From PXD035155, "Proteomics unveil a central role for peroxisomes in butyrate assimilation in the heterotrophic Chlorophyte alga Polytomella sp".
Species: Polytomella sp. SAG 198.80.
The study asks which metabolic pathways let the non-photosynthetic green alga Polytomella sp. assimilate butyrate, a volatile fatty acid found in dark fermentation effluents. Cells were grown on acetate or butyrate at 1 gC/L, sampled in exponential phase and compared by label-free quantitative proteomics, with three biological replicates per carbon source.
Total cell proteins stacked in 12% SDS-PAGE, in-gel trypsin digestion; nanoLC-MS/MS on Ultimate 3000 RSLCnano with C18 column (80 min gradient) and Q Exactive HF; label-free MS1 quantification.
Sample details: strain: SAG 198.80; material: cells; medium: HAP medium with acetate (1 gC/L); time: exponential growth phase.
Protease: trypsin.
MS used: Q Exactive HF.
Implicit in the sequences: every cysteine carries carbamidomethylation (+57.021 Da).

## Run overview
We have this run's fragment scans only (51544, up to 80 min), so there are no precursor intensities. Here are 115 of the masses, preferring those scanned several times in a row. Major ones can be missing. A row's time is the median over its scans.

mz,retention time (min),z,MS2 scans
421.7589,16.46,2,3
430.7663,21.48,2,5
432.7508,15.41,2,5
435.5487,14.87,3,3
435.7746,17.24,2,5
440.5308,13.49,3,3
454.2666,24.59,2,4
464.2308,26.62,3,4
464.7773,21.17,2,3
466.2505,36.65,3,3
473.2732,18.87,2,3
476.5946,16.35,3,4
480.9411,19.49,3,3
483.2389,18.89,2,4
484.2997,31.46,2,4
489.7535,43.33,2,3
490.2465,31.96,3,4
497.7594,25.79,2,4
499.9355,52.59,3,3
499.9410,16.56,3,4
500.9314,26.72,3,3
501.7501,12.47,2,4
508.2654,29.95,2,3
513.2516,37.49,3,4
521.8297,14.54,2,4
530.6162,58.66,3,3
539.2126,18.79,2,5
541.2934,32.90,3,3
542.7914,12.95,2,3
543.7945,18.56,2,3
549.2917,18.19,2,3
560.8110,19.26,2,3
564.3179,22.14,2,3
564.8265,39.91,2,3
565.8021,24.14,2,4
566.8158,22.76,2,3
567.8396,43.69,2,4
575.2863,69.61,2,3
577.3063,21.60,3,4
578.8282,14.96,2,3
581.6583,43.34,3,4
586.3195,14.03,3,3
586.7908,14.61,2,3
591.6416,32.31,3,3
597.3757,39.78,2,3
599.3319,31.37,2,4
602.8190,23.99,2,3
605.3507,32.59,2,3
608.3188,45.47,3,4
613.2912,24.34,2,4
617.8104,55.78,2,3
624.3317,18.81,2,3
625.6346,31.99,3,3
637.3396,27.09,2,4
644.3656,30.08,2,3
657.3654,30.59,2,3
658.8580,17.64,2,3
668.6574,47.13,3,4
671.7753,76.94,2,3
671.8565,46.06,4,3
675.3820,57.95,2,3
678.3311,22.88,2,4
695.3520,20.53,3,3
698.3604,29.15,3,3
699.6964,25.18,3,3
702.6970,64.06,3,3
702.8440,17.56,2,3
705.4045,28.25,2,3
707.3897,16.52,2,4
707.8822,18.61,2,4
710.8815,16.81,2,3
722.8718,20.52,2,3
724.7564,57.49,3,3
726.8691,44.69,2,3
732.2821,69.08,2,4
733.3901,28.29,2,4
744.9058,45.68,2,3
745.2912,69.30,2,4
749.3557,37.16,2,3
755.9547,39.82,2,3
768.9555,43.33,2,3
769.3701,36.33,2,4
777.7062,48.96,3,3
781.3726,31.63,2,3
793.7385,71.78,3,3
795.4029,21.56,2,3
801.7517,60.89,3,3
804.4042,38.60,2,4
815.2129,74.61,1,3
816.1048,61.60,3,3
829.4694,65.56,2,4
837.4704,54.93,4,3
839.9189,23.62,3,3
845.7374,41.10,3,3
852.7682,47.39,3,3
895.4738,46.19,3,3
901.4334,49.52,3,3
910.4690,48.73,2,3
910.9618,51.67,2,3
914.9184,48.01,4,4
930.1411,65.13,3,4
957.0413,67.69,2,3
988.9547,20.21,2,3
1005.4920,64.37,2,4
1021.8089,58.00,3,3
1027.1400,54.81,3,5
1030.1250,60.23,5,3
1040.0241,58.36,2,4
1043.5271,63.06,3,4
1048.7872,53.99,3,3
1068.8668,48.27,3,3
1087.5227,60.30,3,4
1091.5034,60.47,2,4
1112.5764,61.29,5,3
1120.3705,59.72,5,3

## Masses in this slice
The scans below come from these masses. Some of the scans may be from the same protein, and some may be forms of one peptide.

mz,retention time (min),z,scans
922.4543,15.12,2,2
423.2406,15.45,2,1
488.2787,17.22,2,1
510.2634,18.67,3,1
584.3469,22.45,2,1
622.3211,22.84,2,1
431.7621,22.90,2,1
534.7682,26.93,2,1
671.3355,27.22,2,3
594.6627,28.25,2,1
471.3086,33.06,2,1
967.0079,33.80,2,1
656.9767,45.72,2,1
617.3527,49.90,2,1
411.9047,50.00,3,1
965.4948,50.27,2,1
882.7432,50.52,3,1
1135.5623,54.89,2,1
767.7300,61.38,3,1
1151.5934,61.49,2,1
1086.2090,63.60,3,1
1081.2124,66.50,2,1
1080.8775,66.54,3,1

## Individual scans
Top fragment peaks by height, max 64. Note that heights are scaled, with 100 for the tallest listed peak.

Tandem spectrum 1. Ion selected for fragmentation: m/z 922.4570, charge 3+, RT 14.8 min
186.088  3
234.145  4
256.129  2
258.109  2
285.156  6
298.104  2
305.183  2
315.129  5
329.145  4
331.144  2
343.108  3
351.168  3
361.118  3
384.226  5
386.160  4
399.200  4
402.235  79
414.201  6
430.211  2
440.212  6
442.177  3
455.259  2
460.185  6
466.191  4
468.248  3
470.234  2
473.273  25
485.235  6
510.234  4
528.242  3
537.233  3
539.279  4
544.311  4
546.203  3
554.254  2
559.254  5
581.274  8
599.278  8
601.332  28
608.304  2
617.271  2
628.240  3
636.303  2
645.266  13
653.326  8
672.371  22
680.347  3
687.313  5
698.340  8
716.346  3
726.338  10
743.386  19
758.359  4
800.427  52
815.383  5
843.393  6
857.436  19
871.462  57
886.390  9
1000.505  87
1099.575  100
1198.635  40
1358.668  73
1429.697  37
Fragment assignments: no assignments
Peptide: no confident match

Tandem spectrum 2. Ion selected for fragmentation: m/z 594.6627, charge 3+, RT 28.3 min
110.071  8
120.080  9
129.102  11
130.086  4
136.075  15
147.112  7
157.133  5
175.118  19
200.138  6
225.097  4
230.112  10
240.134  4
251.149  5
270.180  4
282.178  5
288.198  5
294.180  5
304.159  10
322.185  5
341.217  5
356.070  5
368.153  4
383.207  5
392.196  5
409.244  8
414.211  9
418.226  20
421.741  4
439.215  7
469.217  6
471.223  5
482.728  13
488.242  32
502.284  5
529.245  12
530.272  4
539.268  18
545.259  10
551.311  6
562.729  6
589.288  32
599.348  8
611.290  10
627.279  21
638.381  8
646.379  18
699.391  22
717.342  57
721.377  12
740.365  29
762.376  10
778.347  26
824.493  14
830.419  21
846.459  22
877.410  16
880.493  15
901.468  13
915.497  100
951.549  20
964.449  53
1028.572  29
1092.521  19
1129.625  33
Fragment assignments: 175.118 y1, 304.159 y2, 488.242 y4, 589.288 y5, 717.342 y6, 901.468 y8, 638.381 b6, 951.549 b9, 282.178 int IAP
Peptide: VKIAPELEALQTPSER picked at isotope +1 (confident, 99%)

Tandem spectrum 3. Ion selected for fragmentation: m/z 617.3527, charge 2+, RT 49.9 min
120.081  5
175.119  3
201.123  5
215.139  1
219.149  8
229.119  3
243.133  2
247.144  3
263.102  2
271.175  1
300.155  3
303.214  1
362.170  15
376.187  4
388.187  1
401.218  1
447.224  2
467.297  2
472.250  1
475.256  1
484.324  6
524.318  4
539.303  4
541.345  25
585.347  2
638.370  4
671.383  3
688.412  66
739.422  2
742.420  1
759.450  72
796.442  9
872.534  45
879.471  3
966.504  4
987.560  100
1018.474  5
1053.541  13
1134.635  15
Fragment assignments: 175.119 y1, 484.324 y4, 541.345 y5, 271.175 y5++, 688.412 y6, 759.450 y7, 872.534 y8, 987.560 y9, 1134.635 y10, 247.144 b2, 362.170 b3, 475.256 b4, 467.297 y4-NH3, 524.318 y5-NH3, 671.383 y6-NH3, 742.420 y7-NH3, 219.149 a2, 201.123 int DL-CO, 229.119 int DL, 263.102 int FD, 300.155 int DLA, 376.187 int FDL, 401.218 int FGPV, 447.224 int FDLA, 120.081 immonium F
Peptide: VFDLAFGPVIR (confident, 99%)

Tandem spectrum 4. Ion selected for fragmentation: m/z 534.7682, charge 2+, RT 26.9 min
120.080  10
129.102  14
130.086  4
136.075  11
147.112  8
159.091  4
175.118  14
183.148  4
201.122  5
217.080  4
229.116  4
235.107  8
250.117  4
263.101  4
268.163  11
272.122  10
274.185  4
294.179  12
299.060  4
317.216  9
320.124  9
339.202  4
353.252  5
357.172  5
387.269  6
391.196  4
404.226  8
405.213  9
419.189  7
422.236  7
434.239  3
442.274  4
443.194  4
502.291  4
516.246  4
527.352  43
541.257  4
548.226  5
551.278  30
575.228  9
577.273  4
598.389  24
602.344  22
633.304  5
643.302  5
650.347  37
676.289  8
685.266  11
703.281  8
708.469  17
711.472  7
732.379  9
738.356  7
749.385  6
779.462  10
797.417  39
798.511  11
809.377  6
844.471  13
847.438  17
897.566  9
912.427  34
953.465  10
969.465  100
Fragment assignments: 147.112 y1, 294.179 y2, 422.236 y3, 551.278 y4, 650.347 y5, 797.417 y6, 969.465 y8, 272.122 b3, 419.189 b4, 130.086 y1-NH3, 404.226 y3-H2O, 405.213 y3-NH3, 129.102 a2, 391.196 a4, 320.124 int GDF, 357.172 int VEQ, 120.080 immonium F
Peptide: VGDFVEQFK (confident, 99%)

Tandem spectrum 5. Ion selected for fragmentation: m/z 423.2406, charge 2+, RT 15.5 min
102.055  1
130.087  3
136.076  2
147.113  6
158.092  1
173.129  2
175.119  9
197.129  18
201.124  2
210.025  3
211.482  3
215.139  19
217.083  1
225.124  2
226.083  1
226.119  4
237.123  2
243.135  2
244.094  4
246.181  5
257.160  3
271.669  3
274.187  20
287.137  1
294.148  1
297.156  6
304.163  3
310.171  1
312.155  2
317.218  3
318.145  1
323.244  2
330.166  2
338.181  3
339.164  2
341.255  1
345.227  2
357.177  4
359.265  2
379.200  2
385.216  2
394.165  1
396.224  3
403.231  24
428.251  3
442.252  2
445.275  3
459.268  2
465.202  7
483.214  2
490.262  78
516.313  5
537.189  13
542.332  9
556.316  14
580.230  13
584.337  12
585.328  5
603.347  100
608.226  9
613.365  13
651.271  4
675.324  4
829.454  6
Fragment assignments: 175.119 y1, 274.187 y2, 403.231 y3, 490.262 y4, 603.347 y5, 243.135 b2, 158.092 y1-NH3, 257.160 y2-NH3, 385.216 y3-H2O, 237.123 y4-NH3++, 225.124 b2-H2O, 102.055 a1, 215.139 a2, 173.129 int LS-CO, 201.124 int LS, 217.083 int SE, 312.155 int LSE-H2O, 330.166 int LSE
Peptide: EILSEVR (probable, 90%)

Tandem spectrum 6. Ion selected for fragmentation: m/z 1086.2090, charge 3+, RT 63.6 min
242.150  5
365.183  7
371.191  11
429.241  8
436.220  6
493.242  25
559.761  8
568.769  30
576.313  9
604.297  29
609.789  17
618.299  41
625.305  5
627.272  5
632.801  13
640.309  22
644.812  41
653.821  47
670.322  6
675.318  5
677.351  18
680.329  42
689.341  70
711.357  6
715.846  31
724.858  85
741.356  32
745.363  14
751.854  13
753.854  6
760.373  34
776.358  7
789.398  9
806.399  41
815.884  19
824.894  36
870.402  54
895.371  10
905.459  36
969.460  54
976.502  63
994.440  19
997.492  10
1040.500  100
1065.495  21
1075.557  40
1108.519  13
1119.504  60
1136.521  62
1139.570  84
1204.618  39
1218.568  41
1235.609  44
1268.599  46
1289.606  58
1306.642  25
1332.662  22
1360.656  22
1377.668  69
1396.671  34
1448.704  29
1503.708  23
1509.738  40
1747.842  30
Fragment assignments: 365.183 y3, 436.220 y4, 493.242 y5, 640.309 y6, 741.356 y7, 870.402 y8, 969.460 y9, 1040.500 y10, 1139.570 y11, 1268.599 y12, 1396.671 y13, 1509.738 y14, 242.150 b2, 1136.521 b11, 568.769 b11++, 1235.609 b12, 618.299 b12++, 1306.642 b13, 653.821 b13++, 1377.668 b14, 689.341 b14++, 1448.704 b15, 724.858 b15++, 760.373 b16++, 824.894 b17++, 1747.842 b18, 429.241 y5-CH4SO, 576.313 y6-CH4SO, 806.399 y8-CH4SO, 976.502 y10-CH4SO, 1204.618 y12-CH4SO, 1119.504 b11-NH3, 559.761 b11-H2O++, 1218.568 b12-NH3, 609.789 b12-NH3++, 1289.606 b13-NH3, 644.812 b13-H2O++, 1360.656 b14-NH3, 680.329 b14-H2O++, 715.846 b15-H2O++, 751.854 b16-NH3++, 815.884 b17-H2O++, 371.191 int LQE
Peptide: QLAAIHESDGNVAAAAEVLQEVAVETFGAM[Oxidation]AK (confident, 99%)

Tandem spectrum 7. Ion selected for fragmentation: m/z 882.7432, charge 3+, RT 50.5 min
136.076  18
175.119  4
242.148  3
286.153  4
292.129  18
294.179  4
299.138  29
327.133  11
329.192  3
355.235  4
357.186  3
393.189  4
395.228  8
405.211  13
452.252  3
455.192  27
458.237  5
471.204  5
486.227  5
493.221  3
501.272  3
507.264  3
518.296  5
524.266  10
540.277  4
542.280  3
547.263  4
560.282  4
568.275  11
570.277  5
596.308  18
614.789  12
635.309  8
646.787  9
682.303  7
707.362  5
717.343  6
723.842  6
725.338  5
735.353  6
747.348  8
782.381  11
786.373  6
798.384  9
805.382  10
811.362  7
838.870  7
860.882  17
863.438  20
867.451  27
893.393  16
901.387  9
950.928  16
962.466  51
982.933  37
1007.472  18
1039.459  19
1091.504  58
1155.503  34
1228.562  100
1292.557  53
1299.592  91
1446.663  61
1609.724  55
Fragment assignments: 175.119 y1, 393.189 y3, 635.309 y5, 798.384 y6, 1155.503 y9, 1292.557 y10, 646.787 y10++, 682.303 y11++, 901.387 y14++, 982.933 y15++, 1039.459 y16++, 327.133 b2, 455.192 b3, 568.275 b4, 329.192 y3-CH4SO, 458.237 y4-CH4SO, 962.466 y8-CH4SO, 1091.504 y9-CH4SO, 1228.562 y10-CH4SO, 614.789 y10-CH4SO++, 1446.663 y12-CH4SO, 1609.724 y13-CH4SO, 950.928 y15-CH4SO++, 1007.472 y16-CH4SO++, 299.138 a2, 540.277 a4, 355.235 int QLL, 405.211 int YQL, 518.296 int YQLL, 136.076 immonium Y
Peptide: YYQLLYQYFAHENNYLEM[Oxidation]AR picked at isotope +1 (confident, 99%)

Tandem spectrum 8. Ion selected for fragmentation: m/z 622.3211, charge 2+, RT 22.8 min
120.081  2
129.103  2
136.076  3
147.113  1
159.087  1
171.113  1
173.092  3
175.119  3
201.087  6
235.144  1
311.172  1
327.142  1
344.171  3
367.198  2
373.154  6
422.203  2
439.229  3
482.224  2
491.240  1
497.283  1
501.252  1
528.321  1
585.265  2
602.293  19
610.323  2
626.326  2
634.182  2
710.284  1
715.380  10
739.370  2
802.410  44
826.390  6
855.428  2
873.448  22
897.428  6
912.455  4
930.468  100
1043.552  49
Fragment assignments: 175.119 y1, 439.229 y3, 602.293 y4, 715.380 y5, 802.410 y6, 873.448 y7, 930.468 y8, 1043.552 y9, 201.087 b2, 422.203 y3-NH3, 585.265 y4-NH3, 912.455 y8-H2O, 173.092 a2, 171.113 int LG, 136.076 immonium Y
Peptide: AELGASIYYTR (confident, 99%)

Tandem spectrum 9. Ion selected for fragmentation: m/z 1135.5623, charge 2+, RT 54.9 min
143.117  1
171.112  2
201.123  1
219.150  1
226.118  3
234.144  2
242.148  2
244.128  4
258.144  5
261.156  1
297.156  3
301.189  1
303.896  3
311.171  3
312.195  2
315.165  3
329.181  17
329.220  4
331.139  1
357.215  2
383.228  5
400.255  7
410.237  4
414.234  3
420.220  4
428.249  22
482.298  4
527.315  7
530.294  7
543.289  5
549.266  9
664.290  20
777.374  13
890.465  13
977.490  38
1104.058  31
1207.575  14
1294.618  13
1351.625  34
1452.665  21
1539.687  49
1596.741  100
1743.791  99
Fragment assignments: 234.144 y2, 420.220 y3, 549.266 y4, 664.290 y5, 777.374 y6, 890.465 y7, 977.490 y8, 1207.575 y10, 1294.618 y11, 1351.625 y12, 1452.665 y13, 1539.687 y14, 1596.741 y15, 1743.791 y16, 244.128 b3, 357.215 b4, 428.249 b5, 527.315 b6, 226.118 b3-H2O, 410.237 b5-H2O, 329.220 a4, 400.255 a5, 143.117 int GI-CO, 171.112 int GI, 201.123 int SL, 242.148 int GIA, 258.144 int SGI, 329.181 int SGIA
Peptide: VSGIAVFGSTGSTESLLDEWSK (confident, 99%)

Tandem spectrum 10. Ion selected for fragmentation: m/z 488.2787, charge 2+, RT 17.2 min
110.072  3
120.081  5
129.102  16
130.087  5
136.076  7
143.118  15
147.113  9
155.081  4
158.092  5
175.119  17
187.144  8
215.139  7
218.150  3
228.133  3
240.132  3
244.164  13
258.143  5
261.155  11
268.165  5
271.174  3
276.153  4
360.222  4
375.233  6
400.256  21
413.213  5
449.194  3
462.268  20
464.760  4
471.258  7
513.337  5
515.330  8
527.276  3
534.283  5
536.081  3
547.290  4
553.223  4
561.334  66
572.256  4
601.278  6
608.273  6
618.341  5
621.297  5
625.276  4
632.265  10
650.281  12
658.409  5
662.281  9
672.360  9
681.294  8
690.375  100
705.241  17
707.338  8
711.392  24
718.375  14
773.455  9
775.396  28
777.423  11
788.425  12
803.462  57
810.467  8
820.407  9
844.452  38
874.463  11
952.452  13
Fragment assignments: 175.119 y1, 375.233 y3, 462.268 y4, 561.334 y5, 690.375 y6, 803.462 y7, 158.092 y1-NH3, 271.174 y2-NH3, 672.360 y6-H2O, 155.081 b2-H2O, 268.165 b3-H2O
Peptide: ATLEVSSIR (confident, 99%)

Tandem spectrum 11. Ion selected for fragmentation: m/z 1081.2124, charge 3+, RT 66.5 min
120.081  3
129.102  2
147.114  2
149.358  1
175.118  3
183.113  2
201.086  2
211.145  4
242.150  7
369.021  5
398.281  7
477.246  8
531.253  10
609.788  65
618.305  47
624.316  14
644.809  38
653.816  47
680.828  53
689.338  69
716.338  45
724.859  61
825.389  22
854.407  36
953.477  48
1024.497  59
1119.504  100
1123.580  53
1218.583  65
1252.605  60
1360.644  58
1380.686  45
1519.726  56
Fragment assignments: 147.114 y1, 477.246 y5, 624.316 y6, 854.407 y8, 953.477 y9, 1024.497 y10, 1123.580 y11, 1252.605 y12, 1380.686 y13, 242.150 b2, 618.305 b12++, 653.816 b13++, 689.338 b14++, 724.859 b15++, 1519.726 b16, 129.102 y1-H2O, 1119.504 b11-NH3, 1218.583 b12-NH3, 609.788 b12-NH3++, 644.809 b13-H2O++, 1360.644 b14-NH3, 680.828 b14-NH3++, 716.338 b15-NH3++, 201.086 int AE, 120.081 immonium F
Peptide: QLAAIHESDGNVAAAAEVLQEVAVETFGAMAK picked at isotope +1 (probable, 90%)

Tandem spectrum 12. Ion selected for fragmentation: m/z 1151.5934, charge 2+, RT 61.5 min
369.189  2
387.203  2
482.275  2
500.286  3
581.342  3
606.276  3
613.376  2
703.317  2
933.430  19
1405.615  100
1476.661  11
Fragment assignments: 606.276 y6, 933.430 y9, 1405.615 y13, 703.317 y13++, 1476.661 y14, 387.203 b3, 500.286 b4, 613.376 b5, 369.189 b3-H2O, 482.275 b4-H2O
Peptide: LSWLLVLAPPYDTPEGTSADR picked at isotope +1 (probable, 90%)

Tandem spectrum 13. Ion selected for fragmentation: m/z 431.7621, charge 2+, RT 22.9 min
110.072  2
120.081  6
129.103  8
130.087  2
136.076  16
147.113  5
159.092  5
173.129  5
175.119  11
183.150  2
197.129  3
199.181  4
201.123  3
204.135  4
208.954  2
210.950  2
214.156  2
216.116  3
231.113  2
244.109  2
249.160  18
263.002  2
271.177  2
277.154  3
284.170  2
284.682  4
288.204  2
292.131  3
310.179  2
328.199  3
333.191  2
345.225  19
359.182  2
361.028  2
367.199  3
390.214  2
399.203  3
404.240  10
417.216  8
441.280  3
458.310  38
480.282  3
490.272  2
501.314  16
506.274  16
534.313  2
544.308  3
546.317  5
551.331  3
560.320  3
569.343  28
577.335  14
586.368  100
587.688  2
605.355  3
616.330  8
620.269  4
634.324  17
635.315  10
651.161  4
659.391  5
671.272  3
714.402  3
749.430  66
Fragment assignments: 175.119 y1, 288.204 y2, 345.225 y3, 458.310 y4, 586.368 y5, 749.430 y6, 277.154 b2, 271.177 y2-NH3, 328.199 y3-NH3, 441.280 y4-NH3, 569.343 y5-NH3, 249.160 a2, 292.131 int YQ, 136.076 immonium Y
Peptide: LYQIGLR (confident, 99%)

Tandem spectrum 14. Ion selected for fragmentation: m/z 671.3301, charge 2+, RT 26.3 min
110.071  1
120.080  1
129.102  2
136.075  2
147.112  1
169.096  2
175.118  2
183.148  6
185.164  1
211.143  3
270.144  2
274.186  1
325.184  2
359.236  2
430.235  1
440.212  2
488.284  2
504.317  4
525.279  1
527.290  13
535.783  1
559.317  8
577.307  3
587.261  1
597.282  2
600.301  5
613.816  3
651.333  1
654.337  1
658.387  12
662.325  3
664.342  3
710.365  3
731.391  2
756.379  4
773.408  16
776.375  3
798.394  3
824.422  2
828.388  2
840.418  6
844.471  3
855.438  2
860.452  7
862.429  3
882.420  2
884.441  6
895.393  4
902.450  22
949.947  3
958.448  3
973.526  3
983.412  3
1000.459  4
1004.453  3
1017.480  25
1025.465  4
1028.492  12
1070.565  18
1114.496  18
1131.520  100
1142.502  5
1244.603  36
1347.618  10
Fragment assignments: 175.118 y1, 359.236 y3, 488.284 y4, 559.317 y5, 658.387 y6, 773.408 y7, 902.450 y8, 1017.480 y9, 1131.520 y10, 1244.603 y11, 211.143 b2, 325.184 b3, 440.212 b4, 756.379 y7-NH3, 884.441 y8-H2O, 1000.459 y9-NH3, 1114.496 y10-NH3, 183.148 a2, 662.325 parent-H2O++
Peptide: PLNDEDVAEALR (confident, 99%)

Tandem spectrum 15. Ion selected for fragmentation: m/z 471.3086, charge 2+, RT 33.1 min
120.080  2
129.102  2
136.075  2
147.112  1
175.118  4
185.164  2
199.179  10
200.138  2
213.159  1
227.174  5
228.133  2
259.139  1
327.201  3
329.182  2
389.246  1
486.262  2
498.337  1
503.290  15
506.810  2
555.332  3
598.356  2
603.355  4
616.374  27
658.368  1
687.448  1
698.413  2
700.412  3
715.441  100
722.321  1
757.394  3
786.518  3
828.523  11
Fragment assignments: 175.118 y1, 389.246 y3, 503.290 y4, 616.374 y5, 715.441 y6, 828.523 y7, 227.174 b2, 259.139 y2-NH3, 486.262 y4-NH3, 698.413 y6-NH3, 199.179 a2, 185.164 int IV-CO, 200.138 int IN-CO, 213.159 int IV, 228.133 int IN, 327.201 int VIN, 329.182 int NLT
Peptide: LIVINLTR (confident, 99%)

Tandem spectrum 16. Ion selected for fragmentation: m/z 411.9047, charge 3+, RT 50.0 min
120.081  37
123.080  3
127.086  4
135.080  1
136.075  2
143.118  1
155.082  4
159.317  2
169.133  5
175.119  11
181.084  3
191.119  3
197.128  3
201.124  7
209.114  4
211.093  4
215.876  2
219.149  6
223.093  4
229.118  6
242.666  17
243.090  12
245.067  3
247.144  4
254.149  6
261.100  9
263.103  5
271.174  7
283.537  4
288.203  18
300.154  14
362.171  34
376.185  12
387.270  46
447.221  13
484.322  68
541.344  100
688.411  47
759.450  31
Same neutral mass as scan 3, at another charge and at about the same time. Shared peaks include that scan's b2, b3, y1, y4, y5, y5++, y6 and y7.
Fragment assignments: 175.119 y1, 288.203 y2, 387.270 y3, 484.322 y4, 242.666 y4++, 541.344 y5, 271.174 y5++, 688.411 y6, 759.450 y7, 247.144 b2, 362.171 b3, 219.149 a2, 127.086 int GP-CO, 155.082 int GP, 169.133 int PV-CO, 197.128 int PV, 201.124 int DL-CO, 229.118 int DL, 254.149 int GPV, 263.103 int FD, 300.154 int DLA, 376.185 int FDL, 447.221 int FDLA, 120.081 immonium F
Peptide: VFDLAFGPVIR (confident, 99%)

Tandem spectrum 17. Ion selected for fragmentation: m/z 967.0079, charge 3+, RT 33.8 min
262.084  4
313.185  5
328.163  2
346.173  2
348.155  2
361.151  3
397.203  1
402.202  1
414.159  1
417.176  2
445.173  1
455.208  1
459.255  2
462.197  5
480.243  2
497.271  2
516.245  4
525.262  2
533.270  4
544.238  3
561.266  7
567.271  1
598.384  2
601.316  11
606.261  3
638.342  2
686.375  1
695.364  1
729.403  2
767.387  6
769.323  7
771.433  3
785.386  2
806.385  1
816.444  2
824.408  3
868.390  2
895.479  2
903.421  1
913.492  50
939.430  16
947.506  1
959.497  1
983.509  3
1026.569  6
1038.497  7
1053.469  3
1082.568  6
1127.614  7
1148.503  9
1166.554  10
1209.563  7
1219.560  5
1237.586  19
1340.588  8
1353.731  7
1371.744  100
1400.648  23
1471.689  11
Fragment assignments: no assignments
Peptide: no reliable match

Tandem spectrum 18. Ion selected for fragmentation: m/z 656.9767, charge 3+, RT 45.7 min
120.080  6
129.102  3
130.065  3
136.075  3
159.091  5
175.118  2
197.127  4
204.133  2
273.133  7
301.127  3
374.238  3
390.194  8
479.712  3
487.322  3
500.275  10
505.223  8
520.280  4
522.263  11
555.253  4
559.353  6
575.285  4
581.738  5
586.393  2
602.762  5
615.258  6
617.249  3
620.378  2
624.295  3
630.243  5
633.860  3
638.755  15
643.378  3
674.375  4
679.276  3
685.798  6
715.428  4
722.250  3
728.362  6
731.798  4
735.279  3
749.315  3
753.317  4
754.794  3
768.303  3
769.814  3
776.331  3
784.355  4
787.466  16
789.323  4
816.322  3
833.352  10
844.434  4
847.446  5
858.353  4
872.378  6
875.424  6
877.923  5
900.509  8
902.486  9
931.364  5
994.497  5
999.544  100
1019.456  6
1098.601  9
Fragment assignments: no assignments
Peptide: unassigned

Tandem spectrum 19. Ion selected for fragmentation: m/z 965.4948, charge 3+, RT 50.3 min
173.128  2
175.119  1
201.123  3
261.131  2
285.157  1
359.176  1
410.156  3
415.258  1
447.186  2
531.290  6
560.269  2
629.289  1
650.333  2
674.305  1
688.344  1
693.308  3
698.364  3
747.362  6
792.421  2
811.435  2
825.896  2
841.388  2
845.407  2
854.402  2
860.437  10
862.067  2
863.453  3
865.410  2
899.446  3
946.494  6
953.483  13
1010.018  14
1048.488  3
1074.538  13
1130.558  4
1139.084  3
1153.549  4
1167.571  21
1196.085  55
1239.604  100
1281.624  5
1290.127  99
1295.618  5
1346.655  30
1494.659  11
Fragment assignments: 175.119 y1, 531.290 y4, 747.362 y6, 860.437 y7, 825.896 y13++, 953.483 y16++, 1010.018 y17++, 1074.538 y18++, 1139.084 y19++, 1167.571 y20++, 1196.085 y21++, 1239.604 y22++, 1290.127 y23++, 1346.655 y24++, 201.123 b2, 415.258 b4, 629.289 y5-NH3, 1130.558 y19-NH3++, 1281.624 y23-NH3++, 173.128 a2
Peptide: SLLTSGGEELAALREENYVLTDEVQR picked at isotope +2 (confident, 99%)

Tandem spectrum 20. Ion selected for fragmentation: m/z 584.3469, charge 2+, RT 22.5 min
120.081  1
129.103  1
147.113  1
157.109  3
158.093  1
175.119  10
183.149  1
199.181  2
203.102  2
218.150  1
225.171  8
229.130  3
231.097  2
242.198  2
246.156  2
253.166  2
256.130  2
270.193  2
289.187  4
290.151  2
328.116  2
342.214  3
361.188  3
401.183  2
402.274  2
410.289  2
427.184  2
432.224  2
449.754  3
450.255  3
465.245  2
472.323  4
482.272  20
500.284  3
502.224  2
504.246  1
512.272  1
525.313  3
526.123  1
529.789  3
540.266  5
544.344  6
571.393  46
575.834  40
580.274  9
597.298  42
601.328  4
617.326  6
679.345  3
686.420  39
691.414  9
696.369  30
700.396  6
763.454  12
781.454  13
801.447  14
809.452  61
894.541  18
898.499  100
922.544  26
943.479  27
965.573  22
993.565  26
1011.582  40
Fragment assignments: 175.119 y1, 246.156 y2, 472.323 y4, 571.393 y5, 686.420 y6, 801.447 y7, 898.499 y8, 449.754 y8++, 1011.582 y9, 270.193 b2, 482.272 b4, 597.298 b5, 696.369 b6, 809.452 b7, 922.544 b8, 993.565 b9, 157.109 y1-H2O, 158.093 y1-NH3, 229.130 y2-NH3, 342.214 y3-NH3, 253.166 b2-NH3, 465.245 b4-NH3, 580.274 b5-NH3, 290.151 b5-H2O++, 679.345 b6-NH3, 242.198 a2, 781.454 a7, 894.541 a8, 965.573 a9, 575.834 parent-NH3++, 328.116 int PDD, 427.184 int PDDV, 540.266 int PDDVL, 450.255 y8++ isotope
Peptide: RLPDDVLIAR (confident, 99%)

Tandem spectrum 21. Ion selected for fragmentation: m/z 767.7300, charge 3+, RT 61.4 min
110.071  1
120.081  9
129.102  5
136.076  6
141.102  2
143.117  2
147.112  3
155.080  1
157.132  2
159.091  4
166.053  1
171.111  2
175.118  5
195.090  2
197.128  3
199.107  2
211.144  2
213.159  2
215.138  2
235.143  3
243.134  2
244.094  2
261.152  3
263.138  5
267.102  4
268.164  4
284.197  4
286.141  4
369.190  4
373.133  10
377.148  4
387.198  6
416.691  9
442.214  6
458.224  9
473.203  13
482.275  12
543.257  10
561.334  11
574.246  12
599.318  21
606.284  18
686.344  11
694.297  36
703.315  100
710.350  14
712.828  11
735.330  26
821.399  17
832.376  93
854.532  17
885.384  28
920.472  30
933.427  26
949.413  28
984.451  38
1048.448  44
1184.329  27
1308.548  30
Fragment assignments: 175.118 y1, 606.284 y6, 735.330 y7, 832.376 y8, 416.691 y8++, 933.427 y9, 1048.448 y10, 1308.548 y12, 703.315 y13++, 387.198 b3, 694.297 y13-H2O++, 369.190 b3-H2O, 482.275 b4-H2O, 171.111 int TP-CO, 199.107 int TP, 213.159 int LV, 284.197 int VLA, 473.203 int PPYD, 574.246 int PPYDT, 136.076 immonium Y, 159.091 immonium W
Peptide: LSWLLVLAPPYDTPEGTSADR (probable, 90%)

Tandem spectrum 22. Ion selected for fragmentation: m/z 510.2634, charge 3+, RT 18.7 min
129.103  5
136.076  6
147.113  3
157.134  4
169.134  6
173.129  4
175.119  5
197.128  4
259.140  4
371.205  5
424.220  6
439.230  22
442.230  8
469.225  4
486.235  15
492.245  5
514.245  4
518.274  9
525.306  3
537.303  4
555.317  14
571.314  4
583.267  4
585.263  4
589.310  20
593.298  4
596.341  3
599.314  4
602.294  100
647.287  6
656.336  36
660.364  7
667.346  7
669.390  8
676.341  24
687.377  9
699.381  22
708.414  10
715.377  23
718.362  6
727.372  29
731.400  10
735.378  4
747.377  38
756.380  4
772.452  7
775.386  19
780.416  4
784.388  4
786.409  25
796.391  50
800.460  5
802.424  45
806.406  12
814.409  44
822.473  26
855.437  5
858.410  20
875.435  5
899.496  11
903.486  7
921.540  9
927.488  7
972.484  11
Relative to scan 8, this peptide measures about 285.14 Da heavier. The peaks in common include that scan's y1, y3, y4 and y5. Shifted by that mass: that scan's b2 to 486.235 (b4 here).
Fragment assignments: 175.119 y1, 439.230 y3, 602.294 y4, 715.377 y5, 486.235 b4, 599.314 b5, 656.336 b6, 727.372 b7, 814.409 b8, 927.488 b9, 259.140 y2-NH3, 585.263 y4-NH3, 855.437 y7-H2O, 796.391 b8-H2O, 699.381 a7, 786.409 a8, 899.496 a9, 136.076 immonium Y
Peptide: ERAELGASIYYTR (confident, 99%)

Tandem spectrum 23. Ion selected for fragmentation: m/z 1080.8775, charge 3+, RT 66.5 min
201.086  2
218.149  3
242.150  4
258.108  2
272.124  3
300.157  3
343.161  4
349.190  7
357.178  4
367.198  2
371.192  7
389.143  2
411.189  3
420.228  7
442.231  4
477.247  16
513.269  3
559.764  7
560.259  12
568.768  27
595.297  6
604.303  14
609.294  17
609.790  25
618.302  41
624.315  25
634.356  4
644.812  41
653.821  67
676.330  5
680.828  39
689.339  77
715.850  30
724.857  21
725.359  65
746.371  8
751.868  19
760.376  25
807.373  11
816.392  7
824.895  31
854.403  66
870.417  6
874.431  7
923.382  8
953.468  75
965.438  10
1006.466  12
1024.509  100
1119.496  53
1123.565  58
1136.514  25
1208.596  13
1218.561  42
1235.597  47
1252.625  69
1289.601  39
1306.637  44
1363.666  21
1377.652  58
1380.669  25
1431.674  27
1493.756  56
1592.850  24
Compared with scan 6, this peptide measures about 15.99 Da lighter. The peaks in common include that scan's b12++, b13, b13++, b14, b14++, b15++, b16++ and b17++. Shifted by that mass: that scan's y3 to 349.190, y4 to 420.228, y5 to 477.247, y6 to 624.315, y7 to 725.359.
Fragment assignments: 218.149 y2, 349.190 y3, 420.228 y4, 477.247 y5, 624.315 y6, 725.359 y7, 854.403 y8, 953.468 y9, 1024.509 y10, 1123.565 y11, 1252.625 y12, 1380.669 y13, 1493.756 y14, 1592.850 y15, 242.150 b2, 634.356 b6, 1136.514 b11, 568.768 b11++, 1235.597 b12, 618.302 b12++, 1306.637 b13, 653.821 b13++, 1377.652 b14, 689.339 b14++, 724.857 b15++, 760.376 b16++, 824.895 b17++, 874.431 b18++, 1363.666 y13-NH3, 367.198 b4-NH3, 746.371 b7-NH3, 1119.496 b11-NH3, 559.764 b11-H2O++, 560.259 b11-NH3++, 1218.561 b12-NH3, 609.294 b12-H2O++, 609.790 b12-NH3++, 1289.601 b13-NH3, 644.812 b13-H2O++, 680.828 b14-NH3++, 1431.674 b15-NH3, 715.850 b15-H2O++, 751.868 b16-NH3++, 816.392 b17-NH3++, 201.086 int AE, 258.108 int QE, 272.124 int AAE, 300.157 int AEV, 343.161 int AAAE, 357.178 int QEV, 371.192 int LQE
Peptide: QLAAIHESDGNVAAAAEVLQEVAVETFGAMAK (confident, 99%)

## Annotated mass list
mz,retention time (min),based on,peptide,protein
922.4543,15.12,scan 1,unknown,-
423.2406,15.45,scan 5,EILSEVR,Cytochrome b-c1 complex subunit 7 (A0A6U0U149)
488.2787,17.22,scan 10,ATLEVSSIR,PCI domain-containing protein (A0A7S0UQS6)
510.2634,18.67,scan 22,ERAELGASIYYTR,Cytochrome b-c1 complex subunit 7 (A0A6U0U149)
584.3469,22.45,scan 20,RLPDDVLIAR,Cytochrome b-c1 complex subunit 7 (A0A6U0U149)
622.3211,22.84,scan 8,AELGASIYYTR,Cytochrome b-c1 complex subunit 7 (A0A6U0U149)
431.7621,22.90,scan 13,LYQIGLR,ABC transmembrane type-1 domain-containing protein (A0A7S0YDM0)
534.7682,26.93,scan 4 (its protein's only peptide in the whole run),VGDFVEQFK,Uncharacterized protein (A0A7S0UU08) (rests on one peptide)
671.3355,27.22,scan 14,PLNDEDVAEALR,Cytochrome b-c1 complex subunit 7 (A0A6U0U149)
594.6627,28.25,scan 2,VKIAPELEALQTPSER picked at isotope +1,Cytochrome b-c1 complex subunit 7 (A0A6U0U149)
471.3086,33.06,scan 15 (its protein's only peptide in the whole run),LIVINLTR,RRM domain-containing protein (A0A7S0V191) (rests on one peptide)
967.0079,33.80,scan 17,unknown,-
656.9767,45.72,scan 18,unknown,-
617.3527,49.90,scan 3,VFDLAFGPVIR,Cytochrome b-c1 complex subunit 7 (A0A6U0U149)
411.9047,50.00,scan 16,VFDLAFGPVIR,Cytochrome b-c1 complex subunit 7 (A0A6U0U149)
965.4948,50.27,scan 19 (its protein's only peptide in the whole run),SLLTSGGEELAALREENYVLTDEVQR picked at isotope +2,Uncharacterized protein (A0A7S0V0N1) (rests on one peptide)
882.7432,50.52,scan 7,YYQLLYQYFAHENNYLEM[Oxidation]AR picked at isotope +1,PCI domain-containing protein (A0A7S0UQS6)
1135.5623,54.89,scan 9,VSGIAVFGSTGSTESLLDEWSK,PCI domain-containing protein (A0A7S0UQS6)
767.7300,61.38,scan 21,LSWLLVLAPPYDTPEGTSADR,PCI domain-containing protein (A0A7S0UQS6)
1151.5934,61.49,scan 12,LSWLLVLAPPYDTPEGTSADR picked at isotope +1,PCI domain-containing protein (A0A7S0UQS6)
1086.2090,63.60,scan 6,QLAAIHESDGNVAAAAEVLQEVAVETFGAM[Oxidation]AK,PCI domain-containing protein (A0A7S0UQS6)
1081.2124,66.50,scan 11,QLAAIHESDGNVAAAAEVLQEVAVETFGAMAK picked at isotope +1,PCI domain-containing protein (A0A7S0UQS6)
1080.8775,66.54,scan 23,QLAAIHESDGNVAAAAEVLQEVAVETFGAMAK,PCI domain-containing protein (A0A7S0UQS6)

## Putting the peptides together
- Scans 2, 3, 5, 8, 14, 16, 20 and 22: 7 peptides of Cytochrome b-c1 complex subunit 7 (PPAR00522_LOCUS2184, A0A6U0U149, Polytomella parva). These scans cover residues 7-17, 40-61, 76-91, 95-101 and 106-118 of its 122 residues.
- Scans 6, 7, 9, 10, 11, 12, 21 and 23: 5 peptides of PCI domain-containing protein (PPAR00522_LOCUS5619, A0A7S0UQS6, Polytomella parva). These scans cover residues 157-188, 258-277, 281-289, 302-322 and 459-480 of its 509 residues.